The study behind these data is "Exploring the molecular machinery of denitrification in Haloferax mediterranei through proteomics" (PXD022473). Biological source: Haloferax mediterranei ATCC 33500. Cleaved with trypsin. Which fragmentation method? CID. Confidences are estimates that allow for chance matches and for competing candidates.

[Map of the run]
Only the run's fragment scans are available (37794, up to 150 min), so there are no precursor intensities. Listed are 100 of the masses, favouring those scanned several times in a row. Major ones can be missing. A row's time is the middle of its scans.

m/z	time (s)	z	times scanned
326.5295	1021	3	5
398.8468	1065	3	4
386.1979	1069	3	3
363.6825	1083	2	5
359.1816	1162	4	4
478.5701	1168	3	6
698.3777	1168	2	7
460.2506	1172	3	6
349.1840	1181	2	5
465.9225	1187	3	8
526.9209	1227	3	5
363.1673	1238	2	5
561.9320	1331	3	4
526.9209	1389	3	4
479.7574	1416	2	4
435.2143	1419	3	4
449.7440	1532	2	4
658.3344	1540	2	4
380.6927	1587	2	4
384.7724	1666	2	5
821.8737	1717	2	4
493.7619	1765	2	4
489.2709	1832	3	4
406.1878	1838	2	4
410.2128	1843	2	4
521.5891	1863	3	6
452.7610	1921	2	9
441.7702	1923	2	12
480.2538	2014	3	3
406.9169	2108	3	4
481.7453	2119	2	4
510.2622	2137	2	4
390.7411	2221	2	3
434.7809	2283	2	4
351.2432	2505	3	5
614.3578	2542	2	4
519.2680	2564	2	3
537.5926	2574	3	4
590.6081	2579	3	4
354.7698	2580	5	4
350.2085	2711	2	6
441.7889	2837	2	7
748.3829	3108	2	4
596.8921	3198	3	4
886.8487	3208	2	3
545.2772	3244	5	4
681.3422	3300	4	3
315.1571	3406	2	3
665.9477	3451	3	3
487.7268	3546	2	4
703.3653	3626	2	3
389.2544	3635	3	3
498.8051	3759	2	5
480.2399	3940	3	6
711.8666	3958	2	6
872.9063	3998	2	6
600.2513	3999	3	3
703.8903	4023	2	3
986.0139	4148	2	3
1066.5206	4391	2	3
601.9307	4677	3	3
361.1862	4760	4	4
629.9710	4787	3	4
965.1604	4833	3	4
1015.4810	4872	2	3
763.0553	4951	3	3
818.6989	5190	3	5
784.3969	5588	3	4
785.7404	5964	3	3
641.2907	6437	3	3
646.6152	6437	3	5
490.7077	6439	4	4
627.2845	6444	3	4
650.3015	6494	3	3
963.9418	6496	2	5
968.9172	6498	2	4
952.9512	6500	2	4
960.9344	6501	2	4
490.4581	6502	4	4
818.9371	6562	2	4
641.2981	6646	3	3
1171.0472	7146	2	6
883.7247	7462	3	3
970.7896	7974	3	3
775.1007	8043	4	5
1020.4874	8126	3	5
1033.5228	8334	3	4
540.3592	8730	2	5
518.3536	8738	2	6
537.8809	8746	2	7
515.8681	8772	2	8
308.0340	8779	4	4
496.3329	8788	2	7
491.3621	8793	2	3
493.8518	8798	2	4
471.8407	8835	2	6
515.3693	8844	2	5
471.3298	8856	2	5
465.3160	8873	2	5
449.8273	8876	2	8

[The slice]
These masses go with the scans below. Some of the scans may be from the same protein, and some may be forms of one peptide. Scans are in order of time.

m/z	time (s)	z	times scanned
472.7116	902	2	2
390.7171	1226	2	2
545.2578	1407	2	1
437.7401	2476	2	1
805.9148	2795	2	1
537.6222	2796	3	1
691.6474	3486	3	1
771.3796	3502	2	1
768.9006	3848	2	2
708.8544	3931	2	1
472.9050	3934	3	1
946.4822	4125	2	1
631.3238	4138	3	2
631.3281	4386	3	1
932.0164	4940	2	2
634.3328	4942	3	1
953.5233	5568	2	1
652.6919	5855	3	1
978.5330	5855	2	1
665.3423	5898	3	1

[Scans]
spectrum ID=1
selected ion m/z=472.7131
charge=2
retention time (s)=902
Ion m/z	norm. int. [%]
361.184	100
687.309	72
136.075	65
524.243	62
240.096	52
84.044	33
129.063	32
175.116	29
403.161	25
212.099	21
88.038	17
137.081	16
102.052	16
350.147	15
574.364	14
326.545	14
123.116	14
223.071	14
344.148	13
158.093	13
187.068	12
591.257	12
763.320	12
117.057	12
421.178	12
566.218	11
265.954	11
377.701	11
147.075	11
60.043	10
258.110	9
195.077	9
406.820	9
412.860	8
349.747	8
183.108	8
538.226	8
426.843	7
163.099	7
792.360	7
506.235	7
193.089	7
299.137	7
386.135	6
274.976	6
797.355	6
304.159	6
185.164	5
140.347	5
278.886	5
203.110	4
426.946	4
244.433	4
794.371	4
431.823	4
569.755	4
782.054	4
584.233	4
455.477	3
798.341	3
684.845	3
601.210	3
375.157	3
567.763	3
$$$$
Rank 1: EQYYGER (confidence 99%)
Protein: CBS domain-containing protein (HFX_0255, I3R186)
Peak annotations:
- 175.12: y1
- 304.16: y2
- 361.18: y3
- 524.24: y4
- 687.31: y5
- 258.11: b2
- 421.18: b3
- 584.23: b4
- 158.09: y1-NH3
- 506.24: y4-H2O
- 797.36: y6-H2O
- 798.34: y6-NH3
- 240.10: b2-H2O
- 403.16: b3-H2O
- 566.22: b4-H2O
- 84.04: imm(E-H2O)
- 136.08: imm(Y)

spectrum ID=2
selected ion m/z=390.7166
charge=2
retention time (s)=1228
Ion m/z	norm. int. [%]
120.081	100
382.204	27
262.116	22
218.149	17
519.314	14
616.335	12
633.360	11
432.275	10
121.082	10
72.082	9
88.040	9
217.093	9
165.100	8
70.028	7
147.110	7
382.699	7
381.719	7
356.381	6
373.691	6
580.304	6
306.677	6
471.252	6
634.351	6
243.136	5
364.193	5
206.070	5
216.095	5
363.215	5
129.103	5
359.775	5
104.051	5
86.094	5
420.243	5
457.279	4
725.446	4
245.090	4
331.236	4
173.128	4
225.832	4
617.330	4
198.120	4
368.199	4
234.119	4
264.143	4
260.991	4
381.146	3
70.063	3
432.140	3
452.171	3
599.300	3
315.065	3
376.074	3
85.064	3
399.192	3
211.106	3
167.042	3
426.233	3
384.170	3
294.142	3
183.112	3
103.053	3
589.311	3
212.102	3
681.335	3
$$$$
Rank 1: FNSTIAK (confidence 99%)
Protein: CBS domain-containing protein (HFX_0255, I3R186)
Peak annotations:
- 147.11: y1
- 218.15: y2
- 331.24: y3
- 432.28: y4
- 519.31: y5
- 633.36: y6
- 262.12: b2
- 129.10: y1-H2O
- 616.34: y6-NH3
- 245.09: b2-NH3
- 234.12: a2
- 382.20: precursor-NH3++
- 86.09: imm(L/I)
- 120.08: imm(F)
- 121.08: imm(F) iso1

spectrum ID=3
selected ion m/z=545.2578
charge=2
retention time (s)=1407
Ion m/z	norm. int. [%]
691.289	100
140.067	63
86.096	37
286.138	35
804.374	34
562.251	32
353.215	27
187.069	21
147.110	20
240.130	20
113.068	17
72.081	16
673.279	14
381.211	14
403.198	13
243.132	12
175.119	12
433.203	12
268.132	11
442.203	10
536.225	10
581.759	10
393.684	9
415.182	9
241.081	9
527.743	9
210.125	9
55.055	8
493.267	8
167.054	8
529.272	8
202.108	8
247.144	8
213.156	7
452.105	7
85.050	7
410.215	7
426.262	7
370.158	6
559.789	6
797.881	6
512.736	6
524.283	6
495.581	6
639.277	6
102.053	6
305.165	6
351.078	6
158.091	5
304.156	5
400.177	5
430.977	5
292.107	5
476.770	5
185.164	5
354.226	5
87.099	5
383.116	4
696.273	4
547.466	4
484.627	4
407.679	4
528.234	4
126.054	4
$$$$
Rank 1: EGVIEEEER (confidence 99%)
Protein: CBS domain-containing protein (HFX_0255, I3R186)
Peak annotations:
- 175.12: y1
- 304.16: y2
- 433.20: y3
- 562.25: y4
- 691.29: y5
- 804.37: y6
- 187.07: b2
- 286.14: b3
- 158.09: y1-NH3
- 673.28: y5-H2O
- 393.68: y6-H2O++
- 268.13: b3-H2O
- 381.21: b4-H2O
- 243.13: internal-IE
- 72.08: imm(V)
- 86.10: imm(L/I)
- 87.10: imm(L/I) iso1

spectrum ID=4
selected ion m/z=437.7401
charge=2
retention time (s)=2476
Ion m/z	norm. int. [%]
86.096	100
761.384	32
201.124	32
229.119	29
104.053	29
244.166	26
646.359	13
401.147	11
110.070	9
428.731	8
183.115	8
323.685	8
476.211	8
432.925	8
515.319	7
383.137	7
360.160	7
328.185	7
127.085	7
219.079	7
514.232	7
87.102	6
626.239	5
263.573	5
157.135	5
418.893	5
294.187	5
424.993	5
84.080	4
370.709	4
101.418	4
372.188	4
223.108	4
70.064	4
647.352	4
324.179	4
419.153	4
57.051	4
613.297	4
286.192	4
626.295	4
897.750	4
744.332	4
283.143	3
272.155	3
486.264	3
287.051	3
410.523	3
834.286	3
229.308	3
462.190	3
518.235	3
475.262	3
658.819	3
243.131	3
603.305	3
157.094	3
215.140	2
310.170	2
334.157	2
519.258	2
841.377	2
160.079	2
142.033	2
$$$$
Rank 1: LDMTAVPK (confidence 90%)
Protein: CBS domain-containing protein (HFX_0255, I3R186)
Peak annotations:
- 244.17: y2
- 515.32: y5
- 646.36: y6
- 323.69: y6++
- 761.38: y7
- 229.12: b2
- 360.16: b3
- 372.19: y7-H2O++
- 514.23: b5-H2O
- 613.30: b6-H2O
- 201.12: a2
- 428.73: precursor-H2O++
- 70.06: imm(P)
- 84.08: imm(K-NH3)
- 86.10: imm(L/I)
- 104.05: imm(M)

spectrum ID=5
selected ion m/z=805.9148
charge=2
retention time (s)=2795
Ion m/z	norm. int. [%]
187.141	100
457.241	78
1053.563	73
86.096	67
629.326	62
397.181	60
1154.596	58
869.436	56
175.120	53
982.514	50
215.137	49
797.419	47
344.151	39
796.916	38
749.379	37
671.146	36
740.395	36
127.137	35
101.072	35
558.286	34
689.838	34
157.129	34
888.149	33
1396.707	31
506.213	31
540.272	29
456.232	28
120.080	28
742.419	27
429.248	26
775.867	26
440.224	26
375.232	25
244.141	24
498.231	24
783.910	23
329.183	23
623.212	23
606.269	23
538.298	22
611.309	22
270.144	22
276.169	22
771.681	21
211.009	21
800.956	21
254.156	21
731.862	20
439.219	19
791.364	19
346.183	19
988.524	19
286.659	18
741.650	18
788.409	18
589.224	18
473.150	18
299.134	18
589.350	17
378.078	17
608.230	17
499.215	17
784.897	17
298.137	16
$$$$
Rank 1: ITGGQTAIETTYVTR (confidence 90%)
Protein: CBS domain-containing protein (HFX_0255, I3R186)
Peak annotations:
- 175.12: y1
- 276.17: y2
- 375.23: y3
- 538.30: y4
- 740.40: y6
- 869.44: y7
- 982.51: y8
- 1053.56: y9
- 1154.60: y10
- 1396.71: y13
- 749.38: y14++
- 215.14: b2
- 329.18: b4
- 457.24: b5
- 558.29: b6
- 629.33: b7
- 742.42: b8
- 540.27: b6-H2O
- 611.31: b7-H2O
- 187.14: a2
- 429.25: a5
- 796.92: precursor-H2O++
- 797.42: precursor-NH3++
- 86.10: imm(L/I)
- 101.07: imm(Q)

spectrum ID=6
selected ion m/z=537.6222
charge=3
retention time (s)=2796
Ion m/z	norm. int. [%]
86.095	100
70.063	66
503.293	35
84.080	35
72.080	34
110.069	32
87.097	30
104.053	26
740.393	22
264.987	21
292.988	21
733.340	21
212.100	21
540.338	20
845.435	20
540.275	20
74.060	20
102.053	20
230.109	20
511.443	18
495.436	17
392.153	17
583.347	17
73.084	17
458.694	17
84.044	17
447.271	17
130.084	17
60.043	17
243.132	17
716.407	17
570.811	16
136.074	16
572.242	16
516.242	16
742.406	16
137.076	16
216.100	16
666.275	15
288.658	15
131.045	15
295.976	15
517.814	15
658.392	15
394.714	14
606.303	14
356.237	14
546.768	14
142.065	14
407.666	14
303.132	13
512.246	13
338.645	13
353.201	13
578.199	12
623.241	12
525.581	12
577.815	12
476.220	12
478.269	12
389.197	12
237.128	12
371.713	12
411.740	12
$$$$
Rank 1: ITGGQTAIETTYVTR (confidence 60%)
Protein: CBS domain-containing protein (HFX_0255, I3R186), if the peptide is right
Peak annotations:
- 740.39: y6
- 577.82: y10++
- 742.41: b8
- 540.28: b6-H2O
- 72.08: imm(V)
- 74.06: imm(T)
- 84.04: imm(E-H2O)
- 86.10: imm(L/I)
- 136.07: imm(Y)

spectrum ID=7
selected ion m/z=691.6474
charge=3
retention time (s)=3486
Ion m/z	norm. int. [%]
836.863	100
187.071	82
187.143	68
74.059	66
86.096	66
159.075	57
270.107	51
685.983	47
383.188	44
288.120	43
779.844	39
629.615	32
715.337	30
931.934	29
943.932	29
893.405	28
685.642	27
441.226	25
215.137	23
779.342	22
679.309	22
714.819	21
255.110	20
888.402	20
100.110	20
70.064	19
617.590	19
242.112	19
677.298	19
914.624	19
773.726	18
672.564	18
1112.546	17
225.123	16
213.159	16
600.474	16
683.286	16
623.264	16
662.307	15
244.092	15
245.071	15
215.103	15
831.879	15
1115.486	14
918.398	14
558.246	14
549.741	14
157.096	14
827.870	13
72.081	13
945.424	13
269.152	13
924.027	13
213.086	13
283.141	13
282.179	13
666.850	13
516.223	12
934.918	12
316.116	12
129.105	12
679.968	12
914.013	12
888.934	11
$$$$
Rank 1: DATIDEAIETC[+57.0215]VQADHER (confidence 90%)
Protein: CBS domain-containing protein (HFX_0255, I3R186)
Peak annotations:
- 441.23: y3
- 1115.49: y9
- 558.25: y9++
- 679.31: y11++
- 714.82: y12++
- 779.34: y13++
- 836.86: y14++
- 893.41: y15++
- 943.93: y16++
- 187.07: b2
- 288.12: b3
- 516.22: b5
- 549.74: y9-NH3++
- 827.87: y14-H2O++
- 934.92: y16-H2O++
- 270.11: b3-H2O
- 383.19: b4-H2O
- 159.08: a2
- 685.64: precursor-H2O+++
- 187.14: internal-TI-CO
- 215.14: internal-TI
- 72.08: imm(V)
- 74.06: imm(T)
- 86.10: imm(L/I)
- 779.84: y13++ iso1

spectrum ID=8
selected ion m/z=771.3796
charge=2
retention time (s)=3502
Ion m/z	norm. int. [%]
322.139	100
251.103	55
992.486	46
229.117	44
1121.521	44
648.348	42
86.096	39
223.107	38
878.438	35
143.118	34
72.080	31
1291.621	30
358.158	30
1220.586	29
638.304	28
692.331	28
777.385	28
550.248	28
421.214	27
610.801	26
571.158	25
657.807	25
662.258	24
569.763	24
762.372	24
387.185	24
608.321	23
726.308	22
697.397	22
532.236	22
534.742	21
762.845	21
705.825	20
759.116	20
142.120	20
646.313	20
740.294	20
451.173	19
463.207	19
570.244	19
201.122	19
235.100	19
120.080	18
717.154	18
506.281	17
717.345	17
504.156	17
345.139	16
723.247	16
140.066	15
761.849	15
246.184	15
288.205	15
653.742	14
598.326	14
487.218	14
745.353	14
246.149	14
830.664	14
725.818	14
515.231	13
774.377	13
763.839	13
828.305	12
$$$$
Rank 1: SYAVENTESWSLR (confidence 90%)
Protein: CBS domain-containing protein (HFX_0255, I3R186)
Peak annotations:
- 288.21: y2
- 648.35: y5
- 777.39: y6
- 878.44: y7
- 992.49: y8
- 1121.52: y9
- 1220.59: y10
- 610.80: y10++
- 1291.62: y11
- 646.31: y11++
- 251.10: b2
- 322.14: b3
- 421.21: b4
- 550.25: b5
- 532.24: b5-H2O
- 223.11: a2
- 762.37: precursor-H2O++
- 762.85: precursor-NH3++
- 201.12: internal-SL
- 229.12: internal-VE
- 345.14: internal-ENT
- 72.08: imm(V)
- 86.10: imm(L/I)

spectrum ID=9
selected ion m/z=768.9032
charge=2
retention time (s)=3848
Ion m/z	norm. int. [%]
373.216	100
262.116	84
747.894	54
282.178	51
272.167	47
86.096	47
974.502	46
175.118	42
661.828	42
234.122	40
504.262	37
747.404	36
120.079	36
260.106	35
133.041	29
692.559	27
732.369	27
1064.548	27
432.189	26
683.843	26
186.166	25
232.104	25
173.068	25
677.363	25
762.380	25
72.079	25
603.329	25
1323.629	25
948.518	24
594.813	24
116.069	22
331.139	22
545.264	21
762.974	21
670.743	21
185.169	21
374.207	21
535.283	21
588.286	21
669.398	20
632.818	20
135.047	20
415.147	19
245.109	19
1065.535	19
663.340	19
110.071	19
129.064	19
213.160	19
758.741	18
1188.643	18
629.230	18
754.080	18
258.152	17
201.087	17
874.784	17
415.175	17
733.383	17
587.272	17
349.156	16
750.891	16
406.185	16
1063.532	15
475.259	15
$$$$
Compared with scan 2, the neutral mass is about 756.37 Da heavier. Recurring here: that scan's b2. Shifted by that mass: that scan's y2 to 974.50 (y8 here), y4 to 1188.64 (y10 here).
Rank 1: FNSTIAK[+43.0058]EVMTPR (confidence 90%)
Protein: CBS domain-containing protein (HFX_0255, I3R186)
Peak annotations:
- 175.12: y1
- 272.17: y2
- 373.22: y3
- 504.26: y4
- 603.33: y5
- 732.37: y6
- 974.50: y8
- 1188.64: y10
- 594.81: y10++
- 262.12: b2
- 349.16: b3
- 331.14: b3-H2O
- 432.19: b4-H2O
- 545.26: b5-H2O
- 234.12: a2
- 72.08: imm(V)
- 86.10: imm(L/I)
- 120.08: imm(F)

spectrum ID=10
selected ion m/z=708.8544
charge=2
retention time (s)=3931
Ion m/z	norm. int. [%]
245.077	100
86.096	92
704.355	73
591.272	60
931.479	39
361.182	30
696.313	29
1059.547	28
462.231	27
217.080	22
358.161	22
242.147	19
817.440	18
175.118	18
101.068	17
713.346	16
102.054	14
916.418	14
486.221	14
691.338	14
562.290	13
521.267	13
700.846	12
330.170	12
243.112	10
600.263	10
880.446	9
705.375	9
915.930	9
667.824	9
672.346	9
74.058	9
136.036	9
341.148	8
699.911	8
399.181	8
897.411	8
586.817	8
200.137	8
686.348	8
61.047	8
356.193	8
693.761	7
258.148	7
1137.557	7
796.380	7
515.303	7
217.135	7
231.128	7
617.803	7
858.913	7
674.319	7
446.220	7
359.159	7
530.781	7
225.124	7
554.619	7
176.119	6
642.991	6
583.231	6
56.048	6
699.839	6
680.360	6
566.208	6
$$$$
Rank 1: DEIQNLIETGER (confidence 99%)
Protein: CBS domain-containing protein (HFX_0255, I3R186)
Peak annotations:
- 175.12: y1
- 361.18: y3
- 462.23: y4
- 591.27: y5
- 704.36: y6
- 817.44: y7
- 931.48: y8
- 1059.55: y9
- 586.82: y10++
- 245.08: b2
- 358.16: b3
- 486.22: b4
- 600.26: b5
- 713.35: b6
- 686.35: y6-H2O
- 521.27: y9-H2O++
- 583.23: b5-NH3
- 696.31: b6-NH3
- 217.08: a2
- 330.17: a3
- 699.84: precursor-H2O++
- 356.19: internal-IQN
- 86.10: imm(L/I)
- 102.05: imm(E)

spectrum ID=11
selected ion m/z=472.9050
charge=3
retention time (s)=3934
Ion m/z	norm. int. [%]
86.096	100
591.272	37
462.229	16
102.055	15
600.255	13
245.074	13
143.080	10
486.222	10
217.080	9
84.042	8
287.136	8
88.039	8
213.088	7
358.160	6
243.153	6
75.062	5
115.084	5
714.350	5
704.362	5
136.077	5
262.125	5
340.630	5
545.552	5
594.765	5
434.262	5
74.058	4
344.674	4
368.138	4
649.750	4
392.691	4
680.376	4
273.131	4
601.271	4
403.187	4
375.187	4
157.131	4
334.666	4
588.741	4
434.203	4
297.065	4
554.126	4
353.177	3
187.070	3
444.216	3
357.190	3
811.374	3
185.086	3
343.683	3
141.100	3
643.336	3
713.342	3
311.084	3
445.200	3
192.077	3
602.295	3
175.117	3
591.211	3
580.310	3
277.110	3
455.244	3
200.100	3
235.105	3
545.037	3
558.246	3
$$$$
The same neutral mass as scan 10, at another charge and at about the same time. The peaks in common include that scan's b3, b4, b5, b6, y1, y4, y5 and y6.
Rank 1: DEIQNLIETGER (confidence 99%)
Protein: CBS domain-containing protein (HFX_0255, I3R186)
Peak annotations:
- 175.12: y1
- 462.23: y4
- 591.27: y5
- 704.36: y6
- 245.07: b2
- 358.16: b3
- 486.22: b4
- 600.26: b5
- 713.34: b6
- 287.14: y2-NH3
- 444.22: y4-H2O
- 445.20: y4-NH3
- 343.68: y6-H2O++
- 88.04: a1
- 217.08: a2
- 187.07: internal-GE
- 74.06: imm(T)
- 86.10: imm(L/I)
- 102.06: imm(E)

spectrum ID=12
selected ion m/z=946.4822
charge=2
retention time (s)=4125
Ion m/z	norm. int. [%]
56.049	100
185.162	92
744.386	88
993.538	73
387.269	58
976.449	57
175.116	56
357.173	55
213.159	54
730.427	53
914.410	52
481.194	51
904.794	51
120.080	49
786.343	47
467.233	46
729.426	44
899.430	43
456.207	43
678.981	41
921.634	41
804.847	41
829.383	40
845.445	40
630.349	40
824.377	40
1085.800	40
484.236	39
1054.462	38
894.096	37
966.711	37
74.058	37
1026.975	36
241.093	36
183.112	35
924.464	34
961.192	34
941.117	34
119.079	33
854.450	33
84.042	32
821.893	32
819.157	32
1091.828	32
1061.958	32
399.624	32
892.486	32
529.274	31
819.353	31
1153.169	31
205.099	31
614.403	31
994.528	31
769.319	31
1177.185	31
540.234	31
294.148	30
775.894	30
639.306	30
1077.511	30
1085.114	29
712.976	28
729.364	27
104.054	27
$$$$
Rank 1: LVEEGEEITYDNIVIR (confidence 99%)
Protein: CBS domain-containing protein (HFX_0255, I3R186)
Peak annotations:
- 175.12: y1
- 387.27: y3
- 614.40: y5
- 729.43: y6
- 892.49: y7
- 993.54: y8
- 775.89: y13++
- 213.16: b2
- 786.34: b7
- 899.43: b8
- 639.31: b6-H2O
- 185.16: a2
- 74.06: imm(T)

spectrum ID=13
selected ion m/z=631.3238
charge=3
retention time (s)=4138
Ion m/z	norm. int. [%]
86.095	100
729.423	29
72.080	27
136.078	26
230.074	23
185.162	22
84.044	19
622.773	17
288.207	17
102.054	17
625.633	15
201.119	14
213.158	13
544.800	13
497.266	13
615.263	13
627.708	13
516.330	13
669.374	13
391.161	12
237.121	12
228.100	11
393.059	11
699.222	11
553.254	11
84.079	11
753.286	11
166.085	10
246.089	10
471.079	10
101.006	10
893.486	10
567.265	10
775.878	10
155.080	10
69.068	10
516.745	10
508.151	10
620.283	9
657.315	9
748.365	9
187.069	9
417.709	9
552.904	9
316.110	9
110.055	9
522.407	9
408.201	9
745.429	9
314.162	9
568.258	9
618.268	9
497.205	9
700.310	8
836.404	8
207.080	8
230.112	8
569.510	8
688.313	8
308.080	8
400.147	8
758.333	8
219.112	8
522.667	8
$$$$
Same neutral mass as scan 12, at another charge and at about the same time. Recurring here: that scan's b2, y6 and y13++.
Rank 1: LVEEGEEITYDNIVIR (confidence 90%)
Protein: CBS domain-containing protein (HFX_0255, I3R186)
Peak annotations:
- 288.21: y2
- 729.42: y6
- 497.27: y8++
- 775.88: y13++
- 213.16: b2
- 657.32: b6
- 544.80: y9-H2O++
- 185.16: a2
- 316.11: internal-EEG
- 72.08: imm(V)
- 84.04: imm(E-H2O)
- 86.10: imm(L/I)
- 102.05: imm(E)
- 136.08: imm(Y)

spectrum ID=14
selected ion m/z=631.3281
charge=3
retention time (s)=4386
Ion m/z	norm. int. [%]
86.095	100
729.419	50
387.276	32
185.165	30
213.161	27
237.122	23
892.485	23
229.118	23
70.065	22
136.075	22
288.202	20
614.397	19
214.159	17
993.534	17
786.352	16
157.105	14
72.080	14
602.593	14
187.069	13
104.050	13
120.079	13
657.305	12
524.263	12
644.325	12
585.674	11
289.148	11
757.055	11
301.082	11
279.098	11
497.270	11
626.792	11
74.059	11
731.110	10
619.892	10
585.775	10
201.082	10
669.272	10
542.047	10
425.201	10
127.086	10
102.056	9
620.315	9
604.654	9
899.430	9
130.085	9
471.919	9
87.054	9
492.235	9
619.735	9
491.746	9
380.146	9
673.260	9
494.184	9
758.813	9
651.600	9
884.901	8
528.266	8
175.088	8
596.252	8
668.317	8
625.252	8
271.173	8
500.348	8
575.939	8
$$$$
The same neutral mass as scan 12, in a different charge state, but 4 min later. The peaks in common include scan 12's b2, b7, b8, y3, y5, y6, y7 and y8.
Rank 1: LVEEGEEITYDNIVIR (confidence 99%)
Protein: CBS domain-containing protein (HFX_0255, I3R186)
Peak annotations:
- 288.20: y2
- 387.28: y3
- 500.35: y4
- 614.40: y5
- 729.42: y6
- 892.49: y7
- 993.53: y8
- 497.27: y8++
- 213.16: b2
- 528.27: b5
- 657.31: b6
- 786.35: b7
- 899.43: b8
- 271.17: y2-NH3
- 185.17: a2
- 187.07: internal-EG
- 229.12: internal-VE
- 279.10: internal-YD
- 380.15: internal-TYD
- 494.18: internal-TYDN
- 72.08: imm(V)
- 74.06: imm(T)
- 86.10: imm(L/I)
- 87.05: imm(N)
- 102.06: imm(E)
- 136.08: imm(Y)

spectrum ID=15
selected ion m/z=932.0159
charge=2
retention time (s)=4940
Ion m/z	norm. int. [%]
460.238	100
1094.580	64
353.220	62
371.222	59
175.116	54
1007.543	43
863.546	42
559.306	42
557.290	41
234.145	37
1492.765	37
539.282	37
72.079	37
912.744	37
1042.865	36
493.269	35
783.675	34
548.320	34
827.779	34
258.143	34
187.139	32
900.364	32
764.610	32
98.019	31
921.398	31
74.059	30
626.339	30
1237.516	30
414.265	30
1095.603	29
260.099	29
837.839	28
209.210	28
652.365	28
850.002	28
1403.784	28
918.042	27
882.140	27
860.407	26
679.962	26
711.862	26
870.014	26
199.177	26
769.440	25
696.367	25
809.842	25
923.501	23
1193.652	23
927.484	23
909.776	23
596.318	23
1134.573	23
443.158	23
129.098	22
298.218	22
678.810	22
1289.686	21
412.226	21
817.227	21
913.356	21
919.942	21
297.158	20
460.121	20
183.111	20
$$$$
Rank 1: GVTIADIVSPTLHVPESK (confidence 99%)
Protein: CBS domain-containing protein (HFX_0255, I3R186)
Peak annotations:
- 234.15: y2
- 460.24: y4
- 559.31: y5
- 696.37: y6
- 1007.54: y9
- 1094.58: y10
- 1193.65: y11
- 258.14: b3
- 371.22: b4
- 557.29: b6
- 769.44: b8
- 1403.78: b14
- 353.22: b4-H2O
- 539.28: b6-H2O
- 652.37: b7-H2O
- 923.50: precursor-NH3++
- 548.32: internal-PTLHV
- 72.08: imm(V)
- 74.06: imm(T)

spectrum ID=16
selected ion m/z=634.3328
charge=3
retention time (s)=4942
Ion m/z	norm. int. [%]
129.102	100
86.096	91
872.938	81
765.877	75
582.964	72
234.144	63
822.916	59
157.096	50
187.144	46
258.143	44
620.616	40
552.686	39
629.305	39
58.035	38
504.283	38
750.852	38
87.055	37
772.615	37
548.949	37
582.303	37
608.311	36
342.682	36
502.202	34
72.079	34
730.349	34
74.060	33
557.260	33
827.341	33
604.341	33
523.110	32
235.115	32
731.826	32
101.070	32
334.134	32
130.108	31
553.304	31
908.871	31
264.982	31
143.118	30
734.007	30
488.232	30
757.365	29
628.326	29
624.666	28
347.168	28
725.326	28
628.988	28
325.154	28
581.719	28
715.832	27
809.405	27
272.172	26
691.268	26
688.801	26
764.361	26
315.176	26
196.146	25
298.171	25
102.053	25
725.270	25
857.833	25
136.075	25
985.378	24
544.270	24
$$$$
Rank 1: GVTIADIVSPTLHVPESK, carrying a potassium ion in place of a proton (+37.956 Da) at an undetermined site (confidence 40%)
Protein: CBS domain-containing protein (HFX_0255, I3R186), if the peptide is right
Peak annotations:
- 74.06: y1++
- 234.14: y2
- 504.28: y9++
- 730.35: y13++
- 765.88: y14++
- 872.94: y16++
- 157.10: b2
- 258.14: b3
- 757.37: y14-NH3++
- 129.10: a2
- 628.33: precursor-H2O+++
- 72.08: imm(V)
- 86.10: imm(L/I)
- 102.05: imm(E)

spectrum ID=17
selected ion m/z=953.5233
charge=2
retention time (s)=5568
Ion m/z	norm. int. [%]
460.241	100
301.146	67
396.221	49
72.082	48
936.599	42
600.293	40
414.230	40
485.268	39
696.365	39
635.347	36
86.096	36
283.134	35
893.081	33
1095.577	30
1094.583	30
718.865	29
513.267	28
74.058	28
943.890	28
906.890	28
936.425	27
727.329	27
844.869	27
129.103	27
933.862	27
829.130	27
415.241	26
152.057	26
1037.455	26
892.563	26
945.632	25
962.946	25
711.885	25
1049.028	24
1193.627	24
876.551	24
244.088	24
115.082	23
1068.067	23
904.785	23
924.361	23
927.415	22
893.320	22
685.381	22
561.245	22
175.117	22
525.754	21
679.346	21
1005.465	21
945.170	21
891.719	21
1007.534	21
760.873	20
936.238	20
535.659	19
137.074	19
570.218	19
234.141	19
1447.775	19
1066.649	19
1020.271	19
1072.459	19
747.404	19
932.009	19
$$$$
Against scan 15, the neutral mass is about 43.01 Da heavier. Shared peaks include scan 15's y2, y4, y6, y9, y10 and y11. Moved by the same mass: that scan's b4 to 414.23, b6 to 600.29.
Rank 1: [+43.0058]-GVTIADIVSPTLHVPESK (confidence 90%)
Protein: CBS domain-containing protein (HFX_0255, I3R186)
Peak annotations:
- 234.14: y2
- 460.24: y4
- 696.37: y6
- 1007.53: y9
- 1094.58: y10
- 1193.63: y11
- 301.15: b3
- 414.23: b4
- 485.27: b5
- 600.29: b6
- 679.35: y6-NH3
- 283.13: b3-H2O
- 396.22: b4-H2O
- 72.08: imm(V)
- 74.06: imm(T)
- 86.10: imm(L/I)
- 1095.58: y10 iso1

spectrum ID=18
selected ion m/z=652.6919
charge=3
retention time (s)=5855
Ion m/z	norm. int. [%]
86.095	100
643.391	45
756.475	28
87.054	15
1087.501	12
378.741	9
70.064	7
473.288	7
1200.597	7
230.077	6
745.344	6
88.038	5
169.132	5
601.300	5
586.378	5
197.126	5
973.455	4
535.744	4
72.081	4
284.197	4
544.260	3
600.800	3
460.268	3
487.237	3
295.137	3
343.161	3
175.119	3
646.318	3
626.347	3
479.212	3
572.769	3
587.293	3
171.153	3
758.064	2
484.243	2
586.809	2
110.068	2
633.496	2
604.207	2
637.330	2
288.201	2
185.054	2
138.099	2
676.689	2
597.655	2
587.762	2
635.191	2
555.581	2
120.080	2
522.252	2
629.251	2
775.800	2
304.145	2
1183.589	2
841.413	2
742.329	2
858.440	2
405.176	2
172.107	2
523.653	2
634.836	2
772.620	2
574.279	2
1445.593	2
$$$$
Rank 1: VPVYDGNLDNIIGIANIR (confidence 99%)
Protein: CBS domain-containing protein (HFX_0255, I3R186)
Peak annotations:
- 175.12: y1
- 288.20: y2
- 473.29: y4
- 586.38: y5
- 643.39: y6
- 756.48: y7
- 378.74: y7++
- 197.13: b2
- 574.28: b5
- 745.34: b7
- 858.44: b8
- 973.46: b9
- 1087.50: b10
- 1200.60: b11
- 841.41: b8-NH3
- 169.13: a2
- 230.08: internal-DN
- 284.20: internal-IIG
- 343.16: internal-NLD
- 70.06: imm(P)
- 72.08: imm(V)
- 86.10: imm(L/I)
- 88.04: imm(D)

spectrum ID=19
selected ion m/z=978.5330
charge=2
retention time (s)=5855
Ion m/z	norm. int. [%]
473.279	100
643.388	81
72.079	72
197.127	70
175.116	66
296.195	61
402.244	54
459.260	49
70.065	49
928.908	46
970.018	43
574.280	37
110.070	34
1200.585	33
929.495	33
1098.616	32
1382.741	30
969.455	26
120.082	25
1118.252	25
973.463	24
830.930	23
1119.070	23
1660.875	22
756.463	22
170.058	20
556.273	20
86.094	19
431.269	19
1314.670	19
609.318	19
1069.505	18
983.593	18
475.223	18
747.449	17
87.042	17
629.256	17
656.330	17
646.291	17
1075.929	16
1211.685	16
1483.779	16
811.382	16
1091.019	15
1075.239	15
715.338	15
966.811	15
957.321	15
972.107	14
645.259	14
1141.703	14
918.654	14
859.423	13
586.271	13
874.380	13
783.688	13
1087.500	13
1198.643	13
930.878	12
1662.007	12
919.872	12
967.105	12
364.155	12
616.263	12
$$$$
The same neutral mass as scan 18, in a different charge state and at about the same time. Recurring here: scan 18's b5, b9, b10, b11, y1, y4, y6 and y7.
Rank 1: VPVYDGNLDNIIGIANIR (confidence 95%)
Protein: CBS domain-containing protein (HFX_0255, I3R186)
Peak annotations:
- 175.12: y1
- 402.24: y3
- 473.28: y4
- 643.39: y6
- 756.46: y7
- 983.59: y9
- 1098.62: y10
- 1660.88: y15
- 830.93: y15++
- 197.13: b2
- 296.20: b3
- 459.26: b4
- 574.28: b5
- 973.46: b9
- 1087.50: b10
- 1200.59: b11
- 1483.78: b14
- 556.27: b5-H2O
- 1069.51: b10-H2O
- 970.02: precursor-NH3++
- 70.07: imm(P)
- 72.08: imm(V)
- 86.09: imm(L/I)

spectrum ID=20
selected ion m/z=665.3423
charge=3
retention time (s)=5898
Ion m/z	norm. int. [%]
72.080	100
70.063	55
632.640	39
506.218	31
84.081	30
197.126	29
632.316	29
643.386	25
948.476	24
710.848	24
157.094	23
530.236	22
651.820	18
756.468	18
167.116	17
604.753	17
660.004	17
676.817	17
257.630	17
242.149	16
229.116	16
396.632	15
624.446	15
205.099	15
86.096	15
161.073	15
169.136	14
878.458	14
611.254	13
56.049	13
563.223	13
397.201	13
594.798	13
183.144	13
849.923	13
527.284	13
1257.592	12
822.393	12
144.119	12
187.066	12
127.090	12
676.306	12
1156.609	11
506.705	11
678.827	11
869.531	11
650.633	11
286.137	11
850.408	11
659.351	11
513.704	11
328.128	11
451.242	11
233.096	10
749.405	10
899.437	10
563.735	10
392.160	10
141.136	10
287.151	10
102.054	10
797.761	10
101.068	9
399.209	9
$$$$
Rank 1: VPVYDGNLDNIIGIANIR plus a calcium ion in place of two protons (+37.947 Da), site not determined (confidence 40%)
Protein: CBS domain-containing protein (HFX_0255, I3R186), if the peptide is right
Peak annotations:
- 643.39: y6
- 756.47: y7
- 899.44: y16++
- 632.32: y17+++
- 197.13: b2
- 169.14: a2
- 242.15: internal-GIA
- 70.06: imm(P)
- 72.08: imm(V)
- 86.10: imm(L/I)

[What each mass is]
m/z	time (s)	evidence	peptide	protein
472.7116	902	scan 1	EQYYGER	CBS domain-containing protein (I3R186)
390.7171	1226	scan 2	FNSTIAK	CBS domain-containing protein (I3R186)
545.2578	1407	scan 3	EGVIEEEER	CBS domain-containing protein (I3R186)
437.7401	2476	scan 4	LDMTAVPK	CBS domain-containing protein (I3R186)
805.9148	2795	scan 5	ITGGQTAIETTYVTR	CBS domain-containing protein (I3R186)
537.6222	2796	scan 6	ITGGQTAIETTYVTR (uncertain)	CBS domain-containing protein (I3R186), if the peptide is right
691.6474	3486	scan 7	DATIDEAIETC[+57.0215]VQADHER	CBS domain-containing protein (I3R186)
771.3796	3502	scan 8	SYAVENTESWSLR	CBS domain-containing protein (I3R186)
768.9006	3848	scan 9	FNSTIAK[+43.0058]EVMTPR	CBS domain-containing protein (I3R186)
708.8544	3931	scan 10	DEIQNLIETGER	CBS domain-containing protein (I3R186)
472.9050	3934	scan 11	DEIQNLIETGER	CBS domain-containing protein (I3R186)
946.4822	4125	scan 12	LVEEGEEITYDNIVIR	CBS domain-containing protein (I3R186)
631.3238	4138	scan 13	LVEEGEEITYDNIVIR	CBS domain-containing protein (I3R186)
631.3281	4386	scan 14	LVEEGEEITYDNIVIR	CBS domain-containing protein (I3R186)
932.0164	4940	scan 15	GVTIADIVSPTLHVPESK	CBS domain-containing protein (I3R186)
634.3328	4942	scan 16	GVTIADIVSPTLHVPESK with a potassium ion in place of a proton (+37.956 Da); the site is not settled (only a guess)	CBS domain-containing protein (I3R186), if the peptide is right
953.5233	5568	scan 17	[+43.0058]-GVTIADIVSPTLHVPESK	CBS domain-containing protein (I3R186)
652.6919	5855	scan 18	VPVYDGNLDNIIGIANIR	CBS domain-containing protein (I3R186)
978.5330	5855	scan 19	VPVYDGNLDNIIGIANIR	CBS domain-containing protein (I3R186)
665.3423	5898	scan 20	VPVYDGNLDNIIGIANIR with a calcium ion in place of two protons (+37.947 Da); the site is not settled (only a guess)	CBS domain-containing protein (I3R186), if the peptide is right

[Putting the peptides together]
- Scans 1, 2, 3, 4, 5, 7, 8, 9, 10, 11, 12, 13, 14, 15, 17, 18 and 19: 12 peptides of CBS domain-containing protein (HFX_0255, I3R186). These scans cover residues 141-153, 182-217, 226-282, 287-311 and 410-425 of its 465 residues. Scans 6, 16 and 20 may belong here too.